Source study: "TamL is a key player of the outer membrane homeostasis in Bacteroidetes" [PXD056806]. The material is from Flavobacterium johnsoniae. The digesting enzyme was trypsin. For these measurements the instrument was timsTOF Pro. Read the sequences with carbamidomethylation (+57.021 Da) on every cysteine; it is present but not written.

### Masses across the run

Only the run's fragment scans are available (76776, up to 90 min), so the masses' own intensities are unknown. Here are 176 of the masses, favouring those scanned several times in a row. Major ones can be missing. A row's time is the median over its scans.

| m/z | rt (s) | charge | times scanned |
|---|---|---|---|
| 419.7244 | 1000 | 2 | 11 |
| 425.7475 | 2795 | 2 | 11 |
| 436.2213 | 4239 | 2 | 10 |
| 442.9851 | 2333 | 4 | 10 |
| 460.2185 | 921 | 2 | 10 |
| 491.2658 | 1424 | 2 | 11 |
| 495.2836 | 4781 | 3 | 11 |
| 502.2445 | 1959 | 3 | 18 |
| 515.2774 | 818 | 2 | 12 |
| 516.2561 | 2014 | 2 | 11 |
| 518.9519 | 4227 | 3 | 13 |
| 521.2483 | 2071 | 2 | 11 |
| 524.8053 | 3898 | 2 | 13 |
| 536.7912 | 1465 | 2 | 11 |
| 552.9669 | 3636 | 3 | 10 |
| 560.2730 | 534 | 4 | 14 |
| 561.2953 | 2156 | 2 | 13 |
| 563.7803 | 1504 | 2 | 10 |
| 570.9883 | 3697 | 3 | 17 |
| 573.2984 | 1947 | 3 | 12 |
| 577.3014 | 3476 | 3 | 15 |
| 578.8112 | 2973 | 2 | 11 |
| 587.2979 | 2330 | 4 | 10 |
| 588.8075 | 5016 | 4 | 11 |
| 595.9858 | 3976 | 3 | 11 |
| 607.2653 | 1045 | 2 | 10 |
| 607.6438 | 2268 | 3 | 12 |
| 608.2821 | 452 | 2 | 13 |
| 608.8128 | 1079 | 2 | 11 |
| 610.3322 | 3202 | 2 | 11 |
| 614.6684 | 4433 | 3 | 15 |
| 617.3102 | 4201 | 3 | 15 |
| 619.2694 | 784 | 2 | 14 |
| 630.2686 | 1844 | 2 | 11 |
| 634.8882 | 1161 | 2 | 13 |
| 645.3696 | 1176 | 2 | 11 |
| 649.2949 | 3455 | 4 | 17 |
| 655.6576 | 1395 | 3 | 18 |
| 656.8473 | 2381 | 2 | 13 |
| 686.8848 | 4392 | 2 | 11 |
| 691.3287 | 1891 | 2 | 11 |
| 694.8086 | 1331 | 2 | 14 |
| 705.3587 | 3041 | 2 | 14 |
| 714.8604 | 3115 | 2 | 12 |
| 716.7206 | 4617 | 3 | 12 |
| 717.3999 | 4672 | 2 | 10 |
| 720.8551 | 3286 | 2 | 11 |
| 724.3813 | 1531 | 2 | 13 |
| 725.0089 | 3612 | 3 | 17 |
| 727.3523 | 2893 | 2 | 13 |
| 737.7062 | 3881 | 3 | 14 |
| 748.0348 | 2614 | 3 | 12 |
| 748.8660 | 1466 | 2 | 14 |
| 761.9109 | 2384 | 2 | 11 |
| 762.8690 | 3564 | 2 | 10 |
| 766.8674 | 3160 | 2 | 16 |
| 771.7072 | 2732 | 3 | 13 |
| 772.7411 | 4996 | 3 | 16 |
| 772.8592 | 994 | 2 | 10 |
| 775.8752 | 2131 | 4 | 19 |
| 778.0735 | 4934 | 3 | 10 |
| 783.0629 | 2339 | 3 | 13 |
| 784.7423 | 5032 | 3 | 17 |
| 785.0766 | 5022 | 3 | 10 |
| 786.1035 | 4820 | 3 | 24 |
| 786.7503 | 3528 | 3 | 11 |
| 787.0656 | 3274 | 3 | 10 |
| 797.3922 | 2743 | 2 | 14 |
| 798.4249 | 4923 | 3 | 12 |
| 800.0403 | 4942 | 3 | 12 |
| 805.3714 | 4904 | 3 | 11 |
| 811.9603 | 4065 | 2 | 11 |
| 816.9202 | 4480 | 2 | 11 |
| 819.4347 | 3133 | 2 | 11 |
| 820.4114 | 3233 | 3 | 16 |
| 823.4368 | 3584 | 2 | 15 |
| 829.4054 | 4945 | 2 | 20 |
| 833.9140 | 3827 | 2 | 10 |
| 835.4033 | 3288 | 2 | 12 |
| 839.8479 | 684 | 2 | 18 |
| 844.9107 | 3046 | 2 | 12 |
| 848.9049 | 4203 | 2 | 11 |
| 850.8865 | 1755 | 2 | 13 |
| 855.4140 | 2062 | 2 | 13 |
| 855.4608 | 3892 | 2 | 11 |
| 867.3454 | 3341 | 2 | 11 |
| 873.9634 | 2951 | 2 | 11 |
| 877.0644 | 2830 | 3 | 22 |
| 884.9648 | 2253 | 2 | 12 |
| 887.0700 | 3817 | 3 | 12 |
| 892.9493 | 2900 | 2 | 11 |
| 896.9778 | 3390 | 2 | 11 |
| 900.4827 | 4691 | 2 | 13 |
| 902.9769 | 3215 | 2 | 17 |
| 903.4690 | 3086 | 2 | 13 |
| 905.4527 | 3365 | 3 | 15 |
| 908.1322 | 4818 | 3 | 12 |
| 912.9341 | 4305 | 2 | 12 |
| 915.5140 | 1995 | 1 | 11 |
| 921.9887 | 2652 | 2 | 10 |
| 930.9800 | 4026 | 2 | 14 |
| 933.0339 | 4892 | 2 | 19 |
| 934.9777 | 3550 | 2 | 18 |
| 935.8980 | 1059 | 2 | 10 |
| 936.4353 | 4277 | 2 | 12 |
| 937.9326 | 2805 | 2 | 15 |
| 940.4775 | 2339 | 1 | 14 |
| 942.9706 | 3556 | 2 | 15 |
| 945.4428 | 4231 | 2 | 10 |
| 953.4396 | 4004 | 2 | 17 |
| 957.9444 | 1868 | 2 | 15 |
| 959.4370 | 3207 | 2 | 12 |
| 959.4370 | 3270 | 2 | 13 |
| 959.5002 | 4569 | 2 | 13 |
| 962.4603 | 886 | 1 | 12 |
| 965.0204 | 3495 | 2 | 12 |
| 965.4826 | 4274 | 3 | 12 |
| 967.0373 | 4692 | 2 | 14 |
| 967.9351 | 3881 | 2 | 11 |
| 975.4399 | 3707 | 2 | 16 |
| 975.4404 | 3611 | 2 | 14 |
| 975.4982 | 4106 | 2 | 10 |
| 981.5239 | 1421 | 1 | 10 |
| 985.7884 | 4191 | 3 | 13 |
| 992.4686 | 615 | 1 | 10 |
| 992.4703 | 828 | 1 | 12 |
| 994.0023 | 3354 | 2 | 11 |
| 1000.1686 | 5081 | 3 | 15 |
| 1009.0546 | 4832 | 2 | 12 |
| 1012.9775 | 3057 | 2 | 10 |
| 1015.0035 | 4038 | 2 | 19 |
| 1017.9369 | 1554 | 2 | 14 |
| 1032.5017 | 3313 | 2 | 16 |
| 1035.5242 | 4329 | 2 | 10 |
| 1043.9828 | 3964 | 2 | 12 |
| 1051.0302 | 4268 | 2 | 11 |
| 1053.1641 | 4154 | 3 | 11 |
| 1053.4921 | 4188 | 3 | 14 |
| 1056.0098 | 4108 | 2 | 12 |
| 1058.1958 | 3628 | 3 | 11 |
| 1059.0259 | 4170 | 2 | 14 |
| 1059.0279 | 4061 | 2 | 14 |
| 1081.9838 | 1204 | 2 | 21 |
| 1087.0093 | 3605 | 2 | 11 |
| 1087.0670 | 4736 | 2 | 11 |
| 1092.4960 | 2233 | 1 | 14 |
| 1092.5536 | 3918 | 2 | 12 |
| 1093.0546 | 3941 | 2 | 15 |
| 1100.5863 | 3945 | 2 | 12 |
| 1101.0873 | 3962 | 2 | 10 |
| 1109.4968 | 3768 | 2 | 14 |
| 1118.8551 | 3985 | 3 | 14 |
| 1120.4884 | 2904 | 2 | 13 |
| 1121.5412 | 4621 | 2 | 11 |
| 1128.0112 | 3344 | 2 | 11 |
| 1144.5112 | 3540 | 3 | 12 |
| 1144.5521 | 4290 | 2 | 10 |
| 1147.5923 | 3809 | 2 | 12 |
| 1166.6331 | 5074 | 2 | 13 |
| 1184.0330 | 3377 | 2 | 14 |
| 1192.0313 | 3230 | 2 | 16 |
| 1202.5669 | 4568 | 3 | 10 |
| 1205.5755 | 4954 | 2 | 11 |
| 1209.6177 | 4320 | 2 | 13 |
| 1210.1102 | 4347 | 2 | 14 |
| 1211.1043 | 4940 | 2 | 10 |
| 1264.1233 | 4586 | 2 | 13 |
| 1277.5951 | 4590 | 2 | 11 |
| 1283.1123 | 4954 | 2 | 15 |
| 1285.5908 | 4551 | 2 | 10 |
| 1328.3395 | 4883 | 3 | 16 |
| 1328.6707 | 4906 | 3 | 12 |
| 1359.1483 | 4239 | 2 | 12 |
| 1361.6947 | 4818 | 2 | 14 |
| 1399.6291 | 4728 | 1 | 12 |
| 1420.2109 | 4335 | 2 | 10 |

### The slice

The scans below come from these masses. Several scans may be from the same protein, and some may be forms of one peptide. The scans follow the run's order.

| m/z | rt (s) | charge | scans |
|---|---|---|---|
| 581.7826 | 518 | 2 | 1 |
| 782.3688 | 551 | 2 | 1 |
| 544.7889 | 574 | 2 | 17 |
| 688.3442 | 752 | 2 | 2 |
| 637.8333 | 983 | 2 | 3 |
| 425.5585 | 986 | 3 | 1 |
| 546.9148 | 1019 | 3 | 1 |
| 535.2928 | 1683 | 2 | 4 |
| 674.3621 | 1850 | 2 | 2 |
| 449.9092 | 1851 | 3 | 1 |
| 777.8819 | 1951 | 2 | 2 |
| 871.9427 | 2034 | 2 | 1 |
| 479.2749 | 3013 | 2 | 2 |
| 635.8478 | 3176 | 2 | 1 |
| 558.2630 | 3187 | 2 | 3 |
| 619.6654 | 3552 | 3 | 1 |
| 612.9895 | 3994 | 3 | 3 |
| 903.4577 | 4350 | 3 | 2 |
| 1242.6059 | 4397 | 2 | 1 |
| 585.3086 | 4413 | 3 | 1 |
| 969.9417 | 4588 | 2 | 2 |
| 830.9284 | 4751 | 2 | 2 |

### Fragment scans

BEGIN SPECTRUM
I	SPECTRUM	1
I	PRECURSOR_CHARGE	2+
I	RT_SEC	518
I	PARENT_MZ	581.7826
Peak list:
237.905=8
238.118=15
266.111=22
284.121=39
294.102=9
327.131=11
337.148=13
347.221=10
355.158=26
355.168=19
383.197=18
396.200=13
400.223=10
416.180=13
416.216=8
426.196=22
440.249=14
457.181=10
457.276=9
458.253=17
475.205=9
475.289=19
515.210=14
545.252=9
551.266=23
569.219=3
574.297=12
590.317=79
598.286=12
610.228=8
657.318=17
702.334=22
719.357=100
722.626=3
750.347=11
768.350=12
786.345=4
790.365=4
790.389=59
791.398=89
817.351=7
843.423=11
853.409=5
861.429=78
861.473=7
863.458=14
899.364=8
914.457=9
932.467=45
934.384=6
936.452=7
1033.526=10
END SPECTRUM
Possible identities:
* ETAAAEDQTVK - 99%
Identified fragments:
284.121 → b3-H2O
355.158 → b4-H2O
426.196 → b5-H2O
457.276 → y4-H2O
458.253 → y4-NH3
475.289 → y4
590.317 → y5
702.334 → y6-NH3
719.357 → y6
790.389 → y7
843.423 → y8-H2O
861.429 → y8
899.364 → b9-H2O
914.457 → y9-H2O
932.467 → y9
1033.526 → y10

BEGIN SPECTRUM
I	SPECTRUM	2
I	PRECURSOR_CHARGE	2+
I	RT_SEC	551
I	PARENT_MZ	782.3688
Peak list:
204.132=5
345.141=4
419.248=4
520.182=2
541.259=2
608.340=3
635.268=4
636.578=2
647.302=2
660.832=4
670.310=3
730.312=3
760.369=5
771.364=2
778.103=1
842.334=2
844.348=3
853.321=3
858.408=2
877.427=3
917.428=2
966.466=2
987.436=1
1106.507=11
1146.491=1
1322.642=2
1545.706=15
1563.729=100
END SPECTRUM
Possible identities:
* ENTLTETQNDDRK - 90%
Identified fragments:
345.141 → b3
541.259 → b5-H2O
647.302 → y5
660.832 → y11(2+)
670.310 → b6-H2O
771.364 → b7-H2O
858.408 → y7-H2O
917.428 → b8
987.436 → y8-H2O
1106.507 → y9
1146.491 → b10
1563.729 → precursor

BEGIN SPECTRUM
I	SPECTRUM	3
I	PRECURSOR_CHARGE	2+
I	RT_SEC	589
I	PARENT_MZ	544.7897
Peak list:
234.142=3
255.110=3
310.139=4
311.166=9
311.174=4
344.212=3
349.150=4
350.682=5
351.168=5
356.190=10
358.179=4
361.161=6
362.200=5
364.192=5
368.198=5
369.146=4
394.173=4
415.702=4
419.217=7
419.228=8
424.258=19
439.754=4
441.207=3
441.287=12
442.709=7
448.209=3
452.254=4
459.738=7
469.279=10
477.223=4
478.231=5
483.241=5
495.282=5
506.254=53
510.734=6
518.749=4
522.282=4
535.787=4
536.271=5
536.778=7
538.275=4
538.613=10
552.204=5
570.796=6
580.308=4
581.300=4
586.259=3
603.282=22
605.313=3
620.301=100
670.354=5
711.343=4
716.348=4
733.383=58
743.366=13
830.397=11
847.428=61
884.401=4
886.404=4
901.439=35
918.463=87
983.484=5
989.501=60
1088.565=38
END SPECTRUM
Possible identities:
* VAANLNSGQSK - 99%
Identified fragments:
234.142 → y2
356.190 → b4
362.200 → y3
415.702 → y8-NH3(2+)
419.228 → y4
452.254 → b5-NH3
459.738 → y9(2+)
469.279 → b5
506.254 → y5
535.787 → precursor-H2O(2+)
536.271 → precursor-NH3(2+)
603.282 → y6-NH3
620.301 → y6
670.354 → b7
716.348 → y7-NH3
733.383 → y7
830.397 → y8-NH3
847.428 → y8
901.439 → y9-NH3
918.463 → y9
989.501 → y10
1088.565 → precursor

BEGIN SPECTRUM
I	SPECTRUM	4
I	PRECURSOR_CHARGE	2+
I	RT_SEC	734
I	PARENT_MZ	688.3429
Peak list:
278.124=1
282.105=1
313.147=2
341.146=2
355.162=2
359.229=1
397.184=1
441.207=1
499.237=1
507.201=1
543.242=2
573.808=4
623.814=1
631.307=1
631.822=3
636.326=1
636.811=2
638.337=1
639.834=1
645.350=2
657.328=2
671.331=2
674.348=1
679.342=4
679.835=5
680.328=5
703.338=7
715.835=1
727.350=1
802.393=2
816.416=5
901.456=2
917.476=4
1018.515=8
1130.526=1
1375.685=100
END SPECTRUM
Possible identities:
* NDKTTLEAGAEAR - 99%
Identified fragments:
341.146 → b3-NH3
441.207 → b4-H2O
543.242 → b5-NH3
573.808 → y11(2+)
679.342 → precursor-H2O(2+)
679.835 → precursor-NH3(2+)
703.338 → y7
802.393 → b7
816.416 → y8
917.476 → y9
1018.515 → y10
1130.526 → b11
1375.685 → precursor

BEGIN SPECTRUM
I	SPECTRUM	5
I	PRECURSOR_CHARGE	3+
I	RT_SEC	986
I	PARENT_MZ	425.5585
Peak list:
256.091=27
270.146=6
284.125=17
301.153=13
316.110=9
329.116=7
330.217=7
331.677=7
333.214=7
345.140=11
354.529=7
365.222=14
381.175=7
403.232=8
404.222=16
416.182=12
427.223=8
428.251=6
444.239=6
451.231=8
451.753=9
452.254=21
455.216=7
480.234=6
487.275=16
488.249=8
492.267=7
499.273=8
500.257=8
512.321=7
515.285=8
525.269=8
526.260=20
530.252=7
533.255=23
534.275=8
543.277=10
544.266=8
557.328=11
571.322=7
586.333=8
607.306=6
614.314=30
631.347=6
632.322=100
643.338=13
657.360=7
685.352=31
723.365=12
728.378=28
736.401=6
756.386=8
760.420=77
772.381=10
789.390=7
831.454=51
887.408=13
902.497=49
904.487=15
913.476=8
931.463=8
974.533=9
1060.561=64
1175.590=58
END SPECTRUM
Possible identities:
* VDSAAAKVEDAAK - 99%
Identified fragments:
284.125 → b3-H2O
301.153 → SAAA internal
345.140 → DSAA internal
404.222 → y4
427.223 → b9-H2O(2+)
428.251 → AKVE internal
451.753 → y9(2+)
487.275 → y10(2+)
533.255 → y5
614.314 → y6-H2O
632.322 → y6
643.338 → b7
760.420 → y7
831.454 → y8
902.497 → y9
1060.561 → y11
1175.590 → y12

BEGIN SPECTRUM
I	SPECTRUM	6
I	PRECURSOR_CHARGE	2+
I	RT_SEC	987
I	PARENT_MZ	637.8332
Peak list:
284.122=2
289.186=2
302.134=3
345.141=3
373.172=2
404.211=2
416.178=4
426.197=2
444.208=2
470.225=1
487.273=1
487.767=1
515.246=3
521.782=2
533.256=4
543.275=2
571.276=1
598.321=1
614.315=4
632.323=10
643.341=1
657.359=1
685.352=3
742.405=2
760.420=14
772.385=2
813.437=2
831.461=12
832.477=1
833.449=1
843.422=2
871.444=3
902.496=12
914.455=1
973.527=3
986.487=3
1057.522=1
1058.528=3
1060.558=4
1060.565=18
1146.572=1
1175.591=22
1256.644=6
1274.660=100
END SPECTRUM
Same neutral mass as scan 5, at another charge and at about the same time. Recurring here: scan 5's y5, y6, y7, y8, y9, y10(2+), y11 and y12.
Possible identities:
* VDSAAAKVEDAAK - 99%
Identified fragments:
284.122 → b3-H2O
289.186 → y3
302.134 → b3
345.141 → DSAA internal
373.172 → b4
404.211 → y4
426.197 → b5-H2O
444.208 → b5
487.273 → y10(2+)
515.246 → b6
521.782 → y11-H2O(2+)
533.256 → y5
614.315 → y6-H2O
632.323 → y6
643.341 → b7
742.405 → b8
760.420 → y7
813.437 → y8-H2O
831.461 → y8
871.444 → b9
902.496 → y9
973.527 → y10
986.487 → b10
1057.522 → b11
1060.565 → y11
1175.591 → y12
1274.660 → precursor

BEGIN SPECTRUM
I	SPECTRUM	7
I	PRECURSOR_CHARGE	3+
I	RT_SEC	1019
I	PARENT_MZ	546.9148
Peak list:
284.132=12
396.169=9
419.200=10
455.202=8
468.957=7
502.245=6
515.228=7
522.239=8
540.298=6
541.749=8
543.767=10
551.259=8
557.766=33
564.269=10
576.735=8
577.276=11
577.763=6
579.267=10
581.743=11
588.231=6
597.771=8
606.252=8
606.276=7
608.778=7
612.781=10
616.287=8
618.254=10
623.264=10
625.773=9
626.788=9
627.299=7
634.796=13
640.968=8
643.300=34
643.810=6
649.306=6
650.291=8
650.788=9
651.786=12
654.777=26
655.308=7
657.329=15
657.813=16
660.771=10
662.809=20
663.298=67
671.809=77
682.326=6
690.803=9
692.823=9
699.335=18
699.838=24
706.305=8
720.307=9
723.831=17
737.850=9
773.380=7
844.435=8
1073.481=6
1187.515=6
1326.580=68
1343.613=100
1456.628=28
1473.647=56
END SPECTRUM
Possible identities:
* KQREDNTNQGGGGMF - 90%
Identified fragments:
557.766 → b9(2+)
577.276 → b10-H2O(2+)
577.763 → b10-NH3(2+)
606.276 → b11-NH3(2+)
634.796 → b12-NH3(2+)
643.300 → b12(2+)
657.329 → b5
662.809 → b13-H2O(2+)
663.298 → b13-NH3(2+)
671.809 → b13(2+)
1456.628 → b14-NH3
1473.647 → b14

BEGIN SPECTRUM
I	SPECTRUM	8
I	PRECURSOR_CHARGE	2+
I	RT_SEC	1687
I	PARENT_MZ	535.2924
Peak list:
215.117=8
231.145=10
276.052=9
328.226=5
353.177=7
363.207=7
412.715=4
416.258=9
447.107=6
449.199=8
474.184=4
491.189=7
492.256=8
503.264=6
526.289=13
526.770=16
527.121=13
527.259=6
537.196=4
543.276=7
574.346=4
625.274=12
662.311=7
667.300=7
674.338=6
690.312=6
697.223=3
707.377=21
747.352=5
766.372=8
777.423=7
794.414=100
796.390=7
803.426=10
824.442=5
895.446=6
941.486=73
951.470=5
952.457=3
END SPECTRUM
Possible identities:
* KFSYQLGAR - 99%
Identified fragments:
363.207 → b3
412.715 → b7(2+)
416.258 → y4
526.289 → precursor-H2O(2+)
526.770 → precursor-NH3(2+)
707.377 → y6
794.414 → y7
824.442 → b7
941.486 → y8

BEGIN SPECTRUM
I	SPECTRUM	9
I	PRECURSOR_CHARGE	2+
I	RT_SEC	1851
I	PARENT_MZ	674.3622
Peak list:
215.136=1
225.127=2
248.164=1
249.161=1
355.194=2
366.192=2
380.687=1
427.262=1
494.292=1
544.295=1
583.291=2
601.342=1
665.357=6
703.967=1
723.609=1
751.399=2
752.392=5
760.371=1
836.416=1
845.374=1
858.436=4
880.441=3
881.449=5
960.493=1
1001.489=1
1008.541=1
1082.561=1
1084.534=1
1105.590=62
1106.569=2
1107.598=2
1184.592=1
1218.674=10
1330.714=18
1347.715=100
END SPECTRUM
Possible identities:
* ELPKEEQFVTK - 99%
Identified fragments:
215.136 → a2
225.127 → b2-H2O
248.164 → y2
494.292 → y4
544.295 → y9-H2O(2+)
665.357 → precursor-H2O(2+)
751.399 → y6
836.416 → b7-H2O
880.441 → y7
1001.489 → b8
1008.541 → y8
1082.561 → b9-H2O
1105.590 → y9
1184.592 → b10-NH3
1218.674 → y10
1347.715 → precursor

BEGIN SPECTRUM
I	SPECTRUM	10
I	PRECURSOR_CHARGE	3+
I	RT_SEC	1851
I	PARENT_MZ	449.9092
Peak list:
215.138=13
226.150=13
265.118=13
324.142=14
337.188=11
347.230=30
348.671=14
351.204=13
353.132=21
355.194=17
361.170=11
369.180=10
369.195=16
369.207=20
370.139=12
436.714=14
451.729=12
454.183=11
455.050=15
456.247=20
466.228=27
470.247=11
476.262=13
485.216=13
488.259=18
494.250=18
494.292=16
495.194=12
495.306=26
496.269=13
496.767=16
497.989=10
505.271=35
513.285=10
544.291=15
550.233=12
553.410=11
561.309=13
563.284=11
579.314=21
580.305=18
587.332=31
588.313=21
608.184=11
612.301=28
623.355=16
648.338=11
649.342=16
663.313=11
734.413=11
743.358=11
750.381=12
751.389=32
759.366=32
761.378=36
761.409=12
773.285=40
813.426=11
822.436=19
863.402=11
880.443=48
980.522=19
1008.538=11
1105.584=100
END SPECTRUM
Same neutral mass as scan 9, in a different charge state and at about the same time. Recurring here: scan 9's y4, y6, y7, y8 and y9.
Possible identities:
* ELPKEEQFVTK - 99%
Identified fragments:
215.138 → a2
337.188 → PKE-H2O internal
347.230 → y3
355.194 → PKE internal
494.292 → y4
544.291 → y9-H2O(2+)
579.314 → b5-H2O
580.305 → b5-NH3
612.301 → PKEEQ internal
751.389 → y6
759.366 → PKEEQF internal
863.402 → y7-NH3
880.443 → y7
1008.538 → y8
1105.584 → y9

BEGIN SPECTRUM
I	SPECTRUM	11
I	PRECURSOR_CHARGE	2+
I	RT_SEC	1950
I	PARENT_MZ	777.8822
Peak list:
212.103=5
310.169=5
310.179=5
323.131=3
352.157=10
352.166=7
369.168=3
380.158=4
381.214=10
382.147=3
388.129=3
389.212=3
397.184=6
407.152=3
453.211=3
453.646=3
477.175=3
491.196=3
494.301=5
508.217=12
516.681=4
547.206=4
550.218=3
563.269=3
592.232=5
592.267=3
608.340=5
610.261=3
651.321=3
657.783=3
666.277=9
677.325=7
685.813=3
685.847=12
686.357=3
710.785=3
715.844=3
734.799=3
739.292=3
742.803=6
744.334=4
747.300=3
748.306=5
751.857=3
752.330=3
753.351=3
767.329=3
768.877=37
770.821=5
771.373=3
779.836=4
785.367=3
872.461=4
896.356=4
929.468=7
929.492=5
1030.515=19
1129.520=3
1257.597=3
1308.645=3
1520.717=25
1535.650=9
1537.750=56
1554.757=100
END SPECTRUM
Possible identities:
* QGPNQTGTYNLAYK - 99%
Identified fragments:
310.179 → y2
380.158 → b4-NH3
381.214 → y3
397.184 → b4
494.301 → y4
508.217 → b5-NH3
608.340 → y5
666.277 → b7-NH3
767.329 → b8-NH3
768.877 → precursor-H2O(2+)
872.461 → y7
929.468 → y8
1030.515 → y9
1554.757 → precursor

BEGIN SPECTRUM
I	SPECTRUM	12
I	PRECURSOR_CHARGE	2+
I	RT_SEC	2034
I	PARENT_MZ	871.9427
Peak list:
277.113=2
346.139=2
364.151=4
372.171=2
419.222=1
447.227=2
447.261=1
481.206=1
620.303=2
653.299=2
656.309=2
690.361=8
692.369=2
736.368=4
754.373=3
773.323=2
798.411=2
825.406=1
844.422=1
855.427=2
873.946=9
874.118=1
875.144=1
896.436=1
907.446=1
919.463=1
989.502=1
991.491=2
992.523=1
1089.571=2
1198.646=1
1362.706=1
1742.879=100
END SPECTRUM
Relative to scan 3, the neutral mass is about 654.31 Da heavier. Recurring here: scan 3's y4, y6 and y10.
Possible identities:
* FESYKVAANLNSGQSK - 99%
Identified fragments:
277.113 → b2
346.139 → b3-H2O
364.151 → b3
419.222 → y4
620.303 → y6
690.361 → y13(2+)
736.368 → b6-H2O
754.373 → b6
798.411 → y15(2+)
825.406 → b7
896.436 → b8
989.502 → y10
1198.646 → y12-H2O
1362.706 → y13-NH3

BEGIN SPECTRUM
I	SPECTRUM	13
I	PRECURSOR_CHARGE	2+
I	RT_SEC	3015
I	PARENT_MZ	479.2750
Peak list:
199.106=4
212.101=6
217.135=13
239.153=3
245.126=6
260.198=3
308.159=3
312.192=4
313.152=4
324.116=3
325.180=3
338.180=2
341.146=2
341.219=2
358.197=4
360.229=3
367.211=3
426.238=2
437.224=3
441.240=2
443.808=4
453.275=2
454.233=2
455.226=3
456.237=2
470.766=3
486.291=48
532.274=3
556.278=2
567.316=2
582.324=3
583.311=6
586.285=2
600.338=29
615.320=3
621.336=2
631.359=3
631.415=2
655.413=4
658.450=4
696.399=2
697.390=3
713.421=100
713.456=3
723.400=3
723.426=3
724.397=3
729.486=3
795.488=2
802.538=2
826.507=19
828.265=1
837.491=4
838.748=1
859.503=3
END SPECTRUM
Possible identities:
* MILNPEIK - 99%
Identified fragments:
217.135 → a2
260.198 → y2
341.146 → NPE internal
341.219 → ILN internal
454.233 → LNPE internal
470.766 → precursor-NH3(2+)
486.291 → y4
582.324 → y5-H2O
583.311 → y5-NH3
600.338 → y5
696.399 → y6-NH3
713.421 → y6
826.507 → y7

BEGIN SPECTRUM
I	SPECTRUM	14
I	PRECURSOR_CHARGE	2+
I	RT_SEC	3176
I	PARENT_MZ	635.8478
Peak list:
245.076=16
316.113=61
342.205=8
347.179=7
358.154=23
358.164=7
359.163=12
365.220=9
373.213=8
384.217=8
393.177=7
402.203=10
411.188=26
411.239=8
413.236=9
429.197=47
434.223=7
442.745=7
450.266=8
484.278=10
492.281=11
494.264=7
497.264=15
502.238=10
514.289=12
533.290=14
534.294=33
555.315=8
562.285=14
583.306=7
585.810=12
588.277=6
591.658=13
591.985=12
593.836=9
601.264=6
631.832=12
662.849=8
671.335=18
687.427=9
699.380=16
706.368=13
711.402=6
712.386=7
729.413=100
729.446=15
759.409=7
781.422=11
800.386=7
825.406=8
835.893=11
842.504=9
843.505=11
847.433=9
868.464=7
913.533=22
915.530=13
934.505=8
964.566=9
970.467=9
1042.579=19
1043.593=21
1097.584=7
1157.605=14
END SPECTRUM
Possible identities:
* IDEALPVVSEAK - 99%
Identified fragments:
316.113 → DEA internal
358.164 → b3
411.188 → b4-H2O
413.236 → y8-NH3(2+)
429.197 → b4
434.223 → y4
533.290 → y5
583.306 → PVVSEA internal
711.402 → y7-H2O
712.386 → y7-NH3
729.413 → y7
842.504 → y8
913.533 → y9
1042.579 → y10
1157.605 → y11

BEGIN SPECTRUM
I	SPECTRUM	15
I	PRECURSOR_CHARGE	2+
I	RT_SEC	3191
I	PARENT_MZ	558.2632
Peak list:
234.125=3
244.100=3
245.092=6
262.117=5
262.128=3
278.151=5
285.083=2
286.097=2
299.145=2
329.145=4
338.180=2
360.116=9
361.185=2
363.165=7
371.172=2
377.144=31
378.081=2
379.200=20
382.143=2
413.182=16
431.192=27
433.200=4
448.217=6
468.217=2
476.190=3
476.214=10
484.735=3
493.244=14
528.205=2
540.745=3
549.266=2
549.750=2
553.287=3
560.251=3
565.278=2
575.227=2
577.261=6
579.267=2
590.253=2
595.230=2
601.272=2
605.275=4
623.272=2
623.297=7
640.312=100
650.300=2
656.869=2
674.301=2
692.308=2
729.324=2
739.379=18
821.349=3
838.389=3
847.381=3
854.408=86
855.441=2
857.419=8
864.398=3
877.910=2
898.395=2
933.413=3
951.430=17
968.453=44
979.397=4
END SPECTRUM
Possible identities:
* FNDVFNTMK - 99%
Identified fragments:
234.125 → a2
245.092 → b2-NH3
262.117 → b2
278.151 → y2
329.145 → NDV internal
360.116 → b3-NH3
361.185 → y3-H2O
363.165 → FNT internal
377.144 → b3
379.200 → y3
448.217 → a4
476.214 → b4
484.735 → y8(2+)
493.244 → y4
549.750 → precursor-NH3(2+)
605.275 → b5-H2O
623.272 → b5
640.312 → y5
739.379 → y6
821.349 → b7-NH3
854.408 → y7
951.430 → y8-NH3
968.453 → y8

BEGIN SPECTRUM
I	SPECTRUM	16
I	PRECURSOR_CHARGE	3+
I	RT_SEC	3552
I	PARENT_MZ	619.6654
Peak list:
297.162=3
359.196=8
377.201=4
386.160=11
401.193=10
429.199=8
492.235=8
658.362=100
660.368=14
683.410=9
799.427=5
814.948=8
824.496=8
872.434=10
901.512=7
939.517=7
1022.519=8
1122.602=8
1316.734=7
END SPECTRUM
Possible identities:
* IDEALPVVSEAKLDETK - 90%
Identified fragments:
359.196 → y3-H2O
377.201 → y3
429.199 → b4
492.235 → y4
658.362 → y12(2+)
814.948 → y15(2+)

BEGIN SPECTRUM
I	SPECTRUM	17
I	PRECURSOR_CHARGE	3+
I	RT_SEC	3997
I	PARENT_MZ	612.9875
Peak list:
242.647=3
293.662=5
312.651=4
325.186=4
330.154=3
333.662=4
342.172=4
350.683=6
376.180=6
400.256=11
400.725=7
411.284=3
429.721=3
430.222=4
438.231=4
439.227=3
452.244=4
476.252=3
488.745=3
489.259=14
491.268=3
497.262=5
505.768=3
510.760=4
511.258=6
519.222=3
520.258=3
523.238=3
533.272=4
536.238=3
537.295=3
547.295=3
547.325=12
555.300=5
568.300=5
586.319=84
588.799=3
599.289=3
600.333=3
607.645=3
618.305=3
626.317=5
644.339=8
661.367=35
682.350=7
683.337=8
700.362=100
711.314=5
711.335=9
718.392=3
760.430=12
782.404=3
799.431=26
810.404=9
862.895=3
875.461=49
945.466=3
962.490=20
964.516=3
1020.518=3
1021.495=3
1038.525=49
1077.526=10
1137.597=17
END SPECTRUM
Possible identities:
* KLGTFNVDYVNPLNDK - 99%
Identified fragments:
293.662 → y5(2+)
325.186 → NPL internal
342.172 → y6-NH3(2+)
350.683 → y6(2+)
376.180 → y3
400.256 → b4
429.721 → b8-NH3(2+)
438.231 → b8(2+)
439.227 → NPLN internal
489.259 → y4
510.760 → b9-H2O(2+)
511.258 → b9-NH3(2+)
547.325 → b5
568.300 → y5-H2O
586.319 → y5
588.799 → y10(2+)
626.317 → b11(2+)
644.339 → b6-NH3
661.367 → b6
682.350 → y6-H2O
683.337 → y6-NH3
700.362 → y6
760.430 → b7
782.404 → y7-NH3
799.431 → y7
875.461 → b8
945.466 → y8-NH3
962.490 → y8
1020.518 → b9-H2O
1021.495 → b9-NH3
1038.525 → b9
1077.526 → y9
1137.597 → b10

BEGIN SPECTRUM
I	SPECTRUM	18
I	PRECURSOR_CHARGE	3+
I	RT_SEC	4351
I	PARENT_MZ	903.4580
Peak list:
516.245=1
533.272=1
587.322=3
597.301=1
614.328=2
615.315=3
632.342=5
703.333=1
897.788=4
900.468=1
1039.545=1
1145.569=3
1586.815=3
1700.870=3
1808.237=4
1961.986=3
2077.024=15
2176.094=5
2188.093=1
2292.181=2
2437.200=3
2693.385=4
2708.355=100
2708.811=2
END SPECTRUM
Possible identities:
* LGTFNVDYVNPLNDKTTLEAGAEAR - 90%
Identified fragments:
516.245 → b5-NH3
533.272 → b5
614.328 → b6-H2O
615.315 → b6-NH3
632.342 → b6
703.333 → y7
897.788 → precursor-NH3(3+)
1145.569 → y21(2+)
1961.986 → y18
2077.024 → y19
2176.094 → y20
2188.093 → b20-H2O
2437.200 → y22
2708.355 → precursor

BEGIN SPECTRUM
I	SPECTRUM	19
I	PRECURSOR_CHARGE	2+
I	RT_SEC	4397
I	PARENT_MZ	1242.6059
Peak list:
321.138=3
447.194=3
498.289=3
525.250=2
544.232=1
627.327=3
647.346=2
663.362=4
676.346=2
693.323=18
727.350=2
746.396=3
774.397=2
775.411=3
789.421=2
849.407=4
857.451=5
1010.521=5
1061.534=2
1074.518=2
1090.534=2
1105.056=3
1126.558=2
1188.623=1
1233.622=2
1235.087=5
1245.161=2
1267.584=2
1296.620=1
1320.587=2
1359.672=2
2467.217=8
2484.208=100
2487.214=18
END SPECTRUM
Possible identities:
* EFSTPLVTSYGNPELRPQFTNS - 90%
Identified fragments:
321.138 → y3
447.194 → b4-H2O
544.232 → b5-H2O
693.323 → y6
774.397 → b7
849.407 → y7
857.451 → b8-H2O
1010.521 → y18(2+)
1074.518 → y9-NH3
1188.623 → y10
1233.622 → precursor-H2O(2+)
1296.620 → b12
1359.672 → y12
2484.208 → precursor

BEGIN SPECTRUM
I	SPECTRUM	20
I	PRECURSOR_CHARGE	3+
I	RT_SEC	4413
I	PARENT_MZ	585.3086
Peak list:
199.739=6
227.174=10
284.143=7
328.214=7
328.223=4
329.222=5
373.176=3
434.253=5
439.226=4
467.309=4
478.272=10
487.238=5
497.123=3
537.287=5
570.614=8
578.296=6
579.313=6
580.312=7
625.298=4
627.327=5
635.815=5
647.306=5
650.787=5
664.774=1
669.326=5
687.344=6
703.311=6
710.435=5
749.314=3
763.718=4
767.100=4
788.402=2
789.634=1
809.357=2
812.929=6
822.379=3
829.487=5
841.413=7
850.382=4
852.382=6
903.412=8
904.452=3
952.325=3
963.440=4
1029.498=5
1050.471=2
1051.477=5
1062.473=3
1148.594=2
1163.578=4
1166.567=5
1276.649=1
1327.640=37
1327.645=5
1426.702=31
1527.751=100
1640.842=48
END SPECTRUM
Possible identities:
* IITVGDKWTDFMISK - 99%
Identified fragments:
227.174 → b2
328.223 → b3
329.222 → y3-H2O
478.272 → y4
578.296 → y9(2+)
579.313 → precursor-H2O(3+)
635.815 → y10(2+)
841.413 → y7
1276.649 → b11
1327.640 → y11
1426.702 → y12
1527.751 → y13
1640.842 → y14

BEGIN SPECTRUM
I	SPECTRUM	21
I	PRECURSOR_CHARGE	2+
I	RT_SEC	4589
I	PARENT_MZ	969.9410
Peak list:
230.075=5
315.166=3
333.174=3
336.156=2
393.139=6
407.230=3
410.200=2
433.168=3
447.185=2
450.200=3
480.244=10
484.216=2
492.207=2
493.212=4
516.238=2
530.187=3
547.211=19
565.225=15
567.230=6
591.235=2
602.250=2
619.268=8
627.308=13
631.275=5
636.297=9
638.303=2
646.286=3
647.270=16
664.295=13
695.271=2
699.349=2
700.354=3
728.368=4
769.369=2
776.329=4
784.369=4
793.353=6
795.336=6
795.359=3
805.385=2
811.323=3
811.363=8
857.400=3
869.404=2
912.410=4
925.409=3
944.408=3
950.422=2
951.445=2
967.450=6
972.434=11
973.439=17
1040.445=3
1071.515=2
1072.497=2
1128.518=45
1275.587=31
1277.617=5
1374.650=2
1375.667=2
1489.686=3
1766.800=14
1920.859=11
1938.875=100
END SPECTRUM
Possible identities:
* TAYNDVFGVDETFFEGK - 99%
Identified fragments:
230.075 → ND internal
315.166 → y3-H2O
333.174 → y3
336.156 → b3
393.139 → YND internal
433.168 → b4-NH3
450.200 → b4
480.244 → y4
492.207 → YNDV internal
547.211 → b5-H2O
565.225 → b5
627.308 → y5
636.297 → a6
638.303 → y11(2+)
646.286 → b6-H2O
647.270 → b6-NH3
664.295 → b6
728.368 → y6
793.353 → b7-H2O
811.363 → b7
857.400 → y7
950.422 → b9-NH3
967.450 → b9
972.434 → y8
1071.515 → y9
1128.518 → y10
1275.587 → y11
1374.650 → y12
1489.686 → y13
1766.800 → y15
1938.875 → precursor

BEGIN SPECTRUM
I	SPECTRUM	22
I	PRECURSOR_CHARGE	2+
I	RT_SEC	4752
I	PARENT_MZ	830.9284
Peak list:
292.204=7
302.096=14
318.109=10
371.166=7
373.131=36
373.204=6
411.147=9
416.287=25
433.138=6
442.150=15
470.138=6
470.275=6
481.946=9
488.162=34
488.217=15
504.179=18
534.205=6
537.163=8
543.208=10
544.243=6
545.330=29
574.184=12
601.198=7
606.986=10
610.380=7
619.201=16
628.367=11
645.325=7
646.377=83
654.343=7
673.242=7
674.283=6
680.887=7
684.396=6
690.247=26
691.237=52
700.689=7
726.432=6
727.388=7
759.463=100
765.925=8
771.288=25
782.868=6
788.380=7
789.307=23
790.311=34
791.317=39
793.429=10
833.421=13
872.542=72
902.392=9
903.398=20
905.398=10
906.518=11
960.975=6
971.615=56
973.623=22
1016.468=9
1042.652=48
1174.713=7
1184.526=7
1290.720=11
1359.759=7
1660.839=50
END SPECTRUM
Possible identities:
* DGEADMAVILTEGIVK - 99%
Identified fragments:
302.096 → b3
318.109 → ADM internal
373.131 → b4
416.287 → y4
488.162 → b5
545.330 → y5
601.198 → b6-H2O
619.201 → b6
628.367 → y6-H2O
646.377 → y6
690.247 → b7
759.463 → y7
771.288 → b8-H2O
789.307 → b8
872.542 → y8
902.392 → b9
971.615 → y9
1042.652 → y10
1359.759 → y13
1660.839 → precursor

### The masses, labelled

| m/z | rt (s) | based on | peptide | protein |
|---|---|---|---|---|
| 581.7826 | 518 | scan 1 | ETAAAEDQTVK | Cytochrome c biogenesis protein, transmembrane region (A5FHZ7) |
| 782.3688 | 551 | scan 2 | ENTLTETQNDDRK | Uncharacterized protein (A0A1M5QMV8) |
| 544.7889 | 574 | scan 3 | VAANLNSGQSK | TonB-dependent receptor, plug (A5FND7) |
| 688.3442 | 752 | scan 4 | NDKTTLEAGAEAR | TonB-dependent receptor, plug (A5FND7) |
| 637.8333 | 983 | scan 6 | VDSAAAKVEDAAK | Lipoprotein (A0A1J7BT76) |
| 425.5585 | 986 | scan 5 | VDSAAAKVEDAAK | Lipoprotein (A0A1J7BT76) |
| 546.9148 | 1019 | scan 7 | KQREDNTNQGGGGMF | TonB-dependent receptor, plug (A5FND7) |
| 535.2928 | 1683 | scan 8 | KFSYQLGAR | TonB-dependent receptor, plug (A5FND7) |
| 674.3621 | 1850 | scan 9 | ELPKEEQFVTK | Cytochrome c biogenesis protein, transmembrane region (A5FHZ7) |
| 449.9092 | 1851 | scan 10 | ELPKEEQFVTK | Cytochrome c biogenesis protein, transmembrane region (A5FHZ7) |
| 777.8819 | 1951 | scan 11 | QGPNQTGTYNLAYK | TonB-dependent receptor, plug (A5FND7) |
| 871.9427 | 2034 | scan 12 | FESYKVAANLNSGQSK | TonB-dependent receptor, plug (A5FND7) |
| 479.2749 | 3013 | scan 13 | MILNPEIK | thyA |
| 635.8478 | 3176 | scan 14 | IDEALPVVSEAK | Cytochrome c biogenesis protein, transmembrane region (A5FHZ7) |
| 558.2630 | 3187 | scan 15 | FNDVFNTMK | TonB-dependent receptor, plug (A5FND7) |
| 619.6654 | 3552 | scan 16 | IDEALPVVSEAKLDETK | Cytochrome c biogenesis protein, transmembrane region (A5FHZ7) |
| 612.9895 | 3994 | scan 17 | KLGTFNVDYVNPLNDK | TonB-dependent receptor, plug (A5FND7) |
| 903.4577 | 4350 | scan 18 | LGTFNVDYVNPLNDKTTLEAGAEAR | TonB-dependent receptor, plug (A5FND7) |
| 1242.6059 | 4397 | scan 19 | EFSTPLVTSYGNPELRPQFTNS | TonB-dependent receptor, plug (A5FND7) |
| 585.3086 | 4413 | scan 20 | IITVGDKWTDFMISK | Cytochrome c biogenesis protein, transmembrane region (A5FHZ7) |
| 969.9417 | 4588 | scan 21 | TAYNDVFGVDETFFEGK | Cytochrome c biogenesis protein, transmembrane region (A5FHZ7) |
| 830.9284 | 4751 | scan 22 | DGEADMAVILTEGIVK | ABC-type nitrate/sulfonate/bicarbonate transport system, substrate-binding protein (A0A1M6TME9) |

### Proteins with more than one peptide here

- Scans 1, 9, 10, 14, 16, 20 and 21: 6 peptides of Cytochrome c biogenesis protein, transmembrane region (Fjoh_2139, A5FHZ7). These scans cover residues 104-120, 167-183, 195-205, 620-630 and 635-649 of its 695 residues.
- Scans 3, 4, 7, 8, 11, 12, 15, 17, 18 and 19: 10 peptides of TonB-dependent receptor, plug (Fjoh_0252, A5FND7). These scans cover residues 352-365, 417-442, 485-509, 554-575, 742-750 and 791-805 of its 805 residues.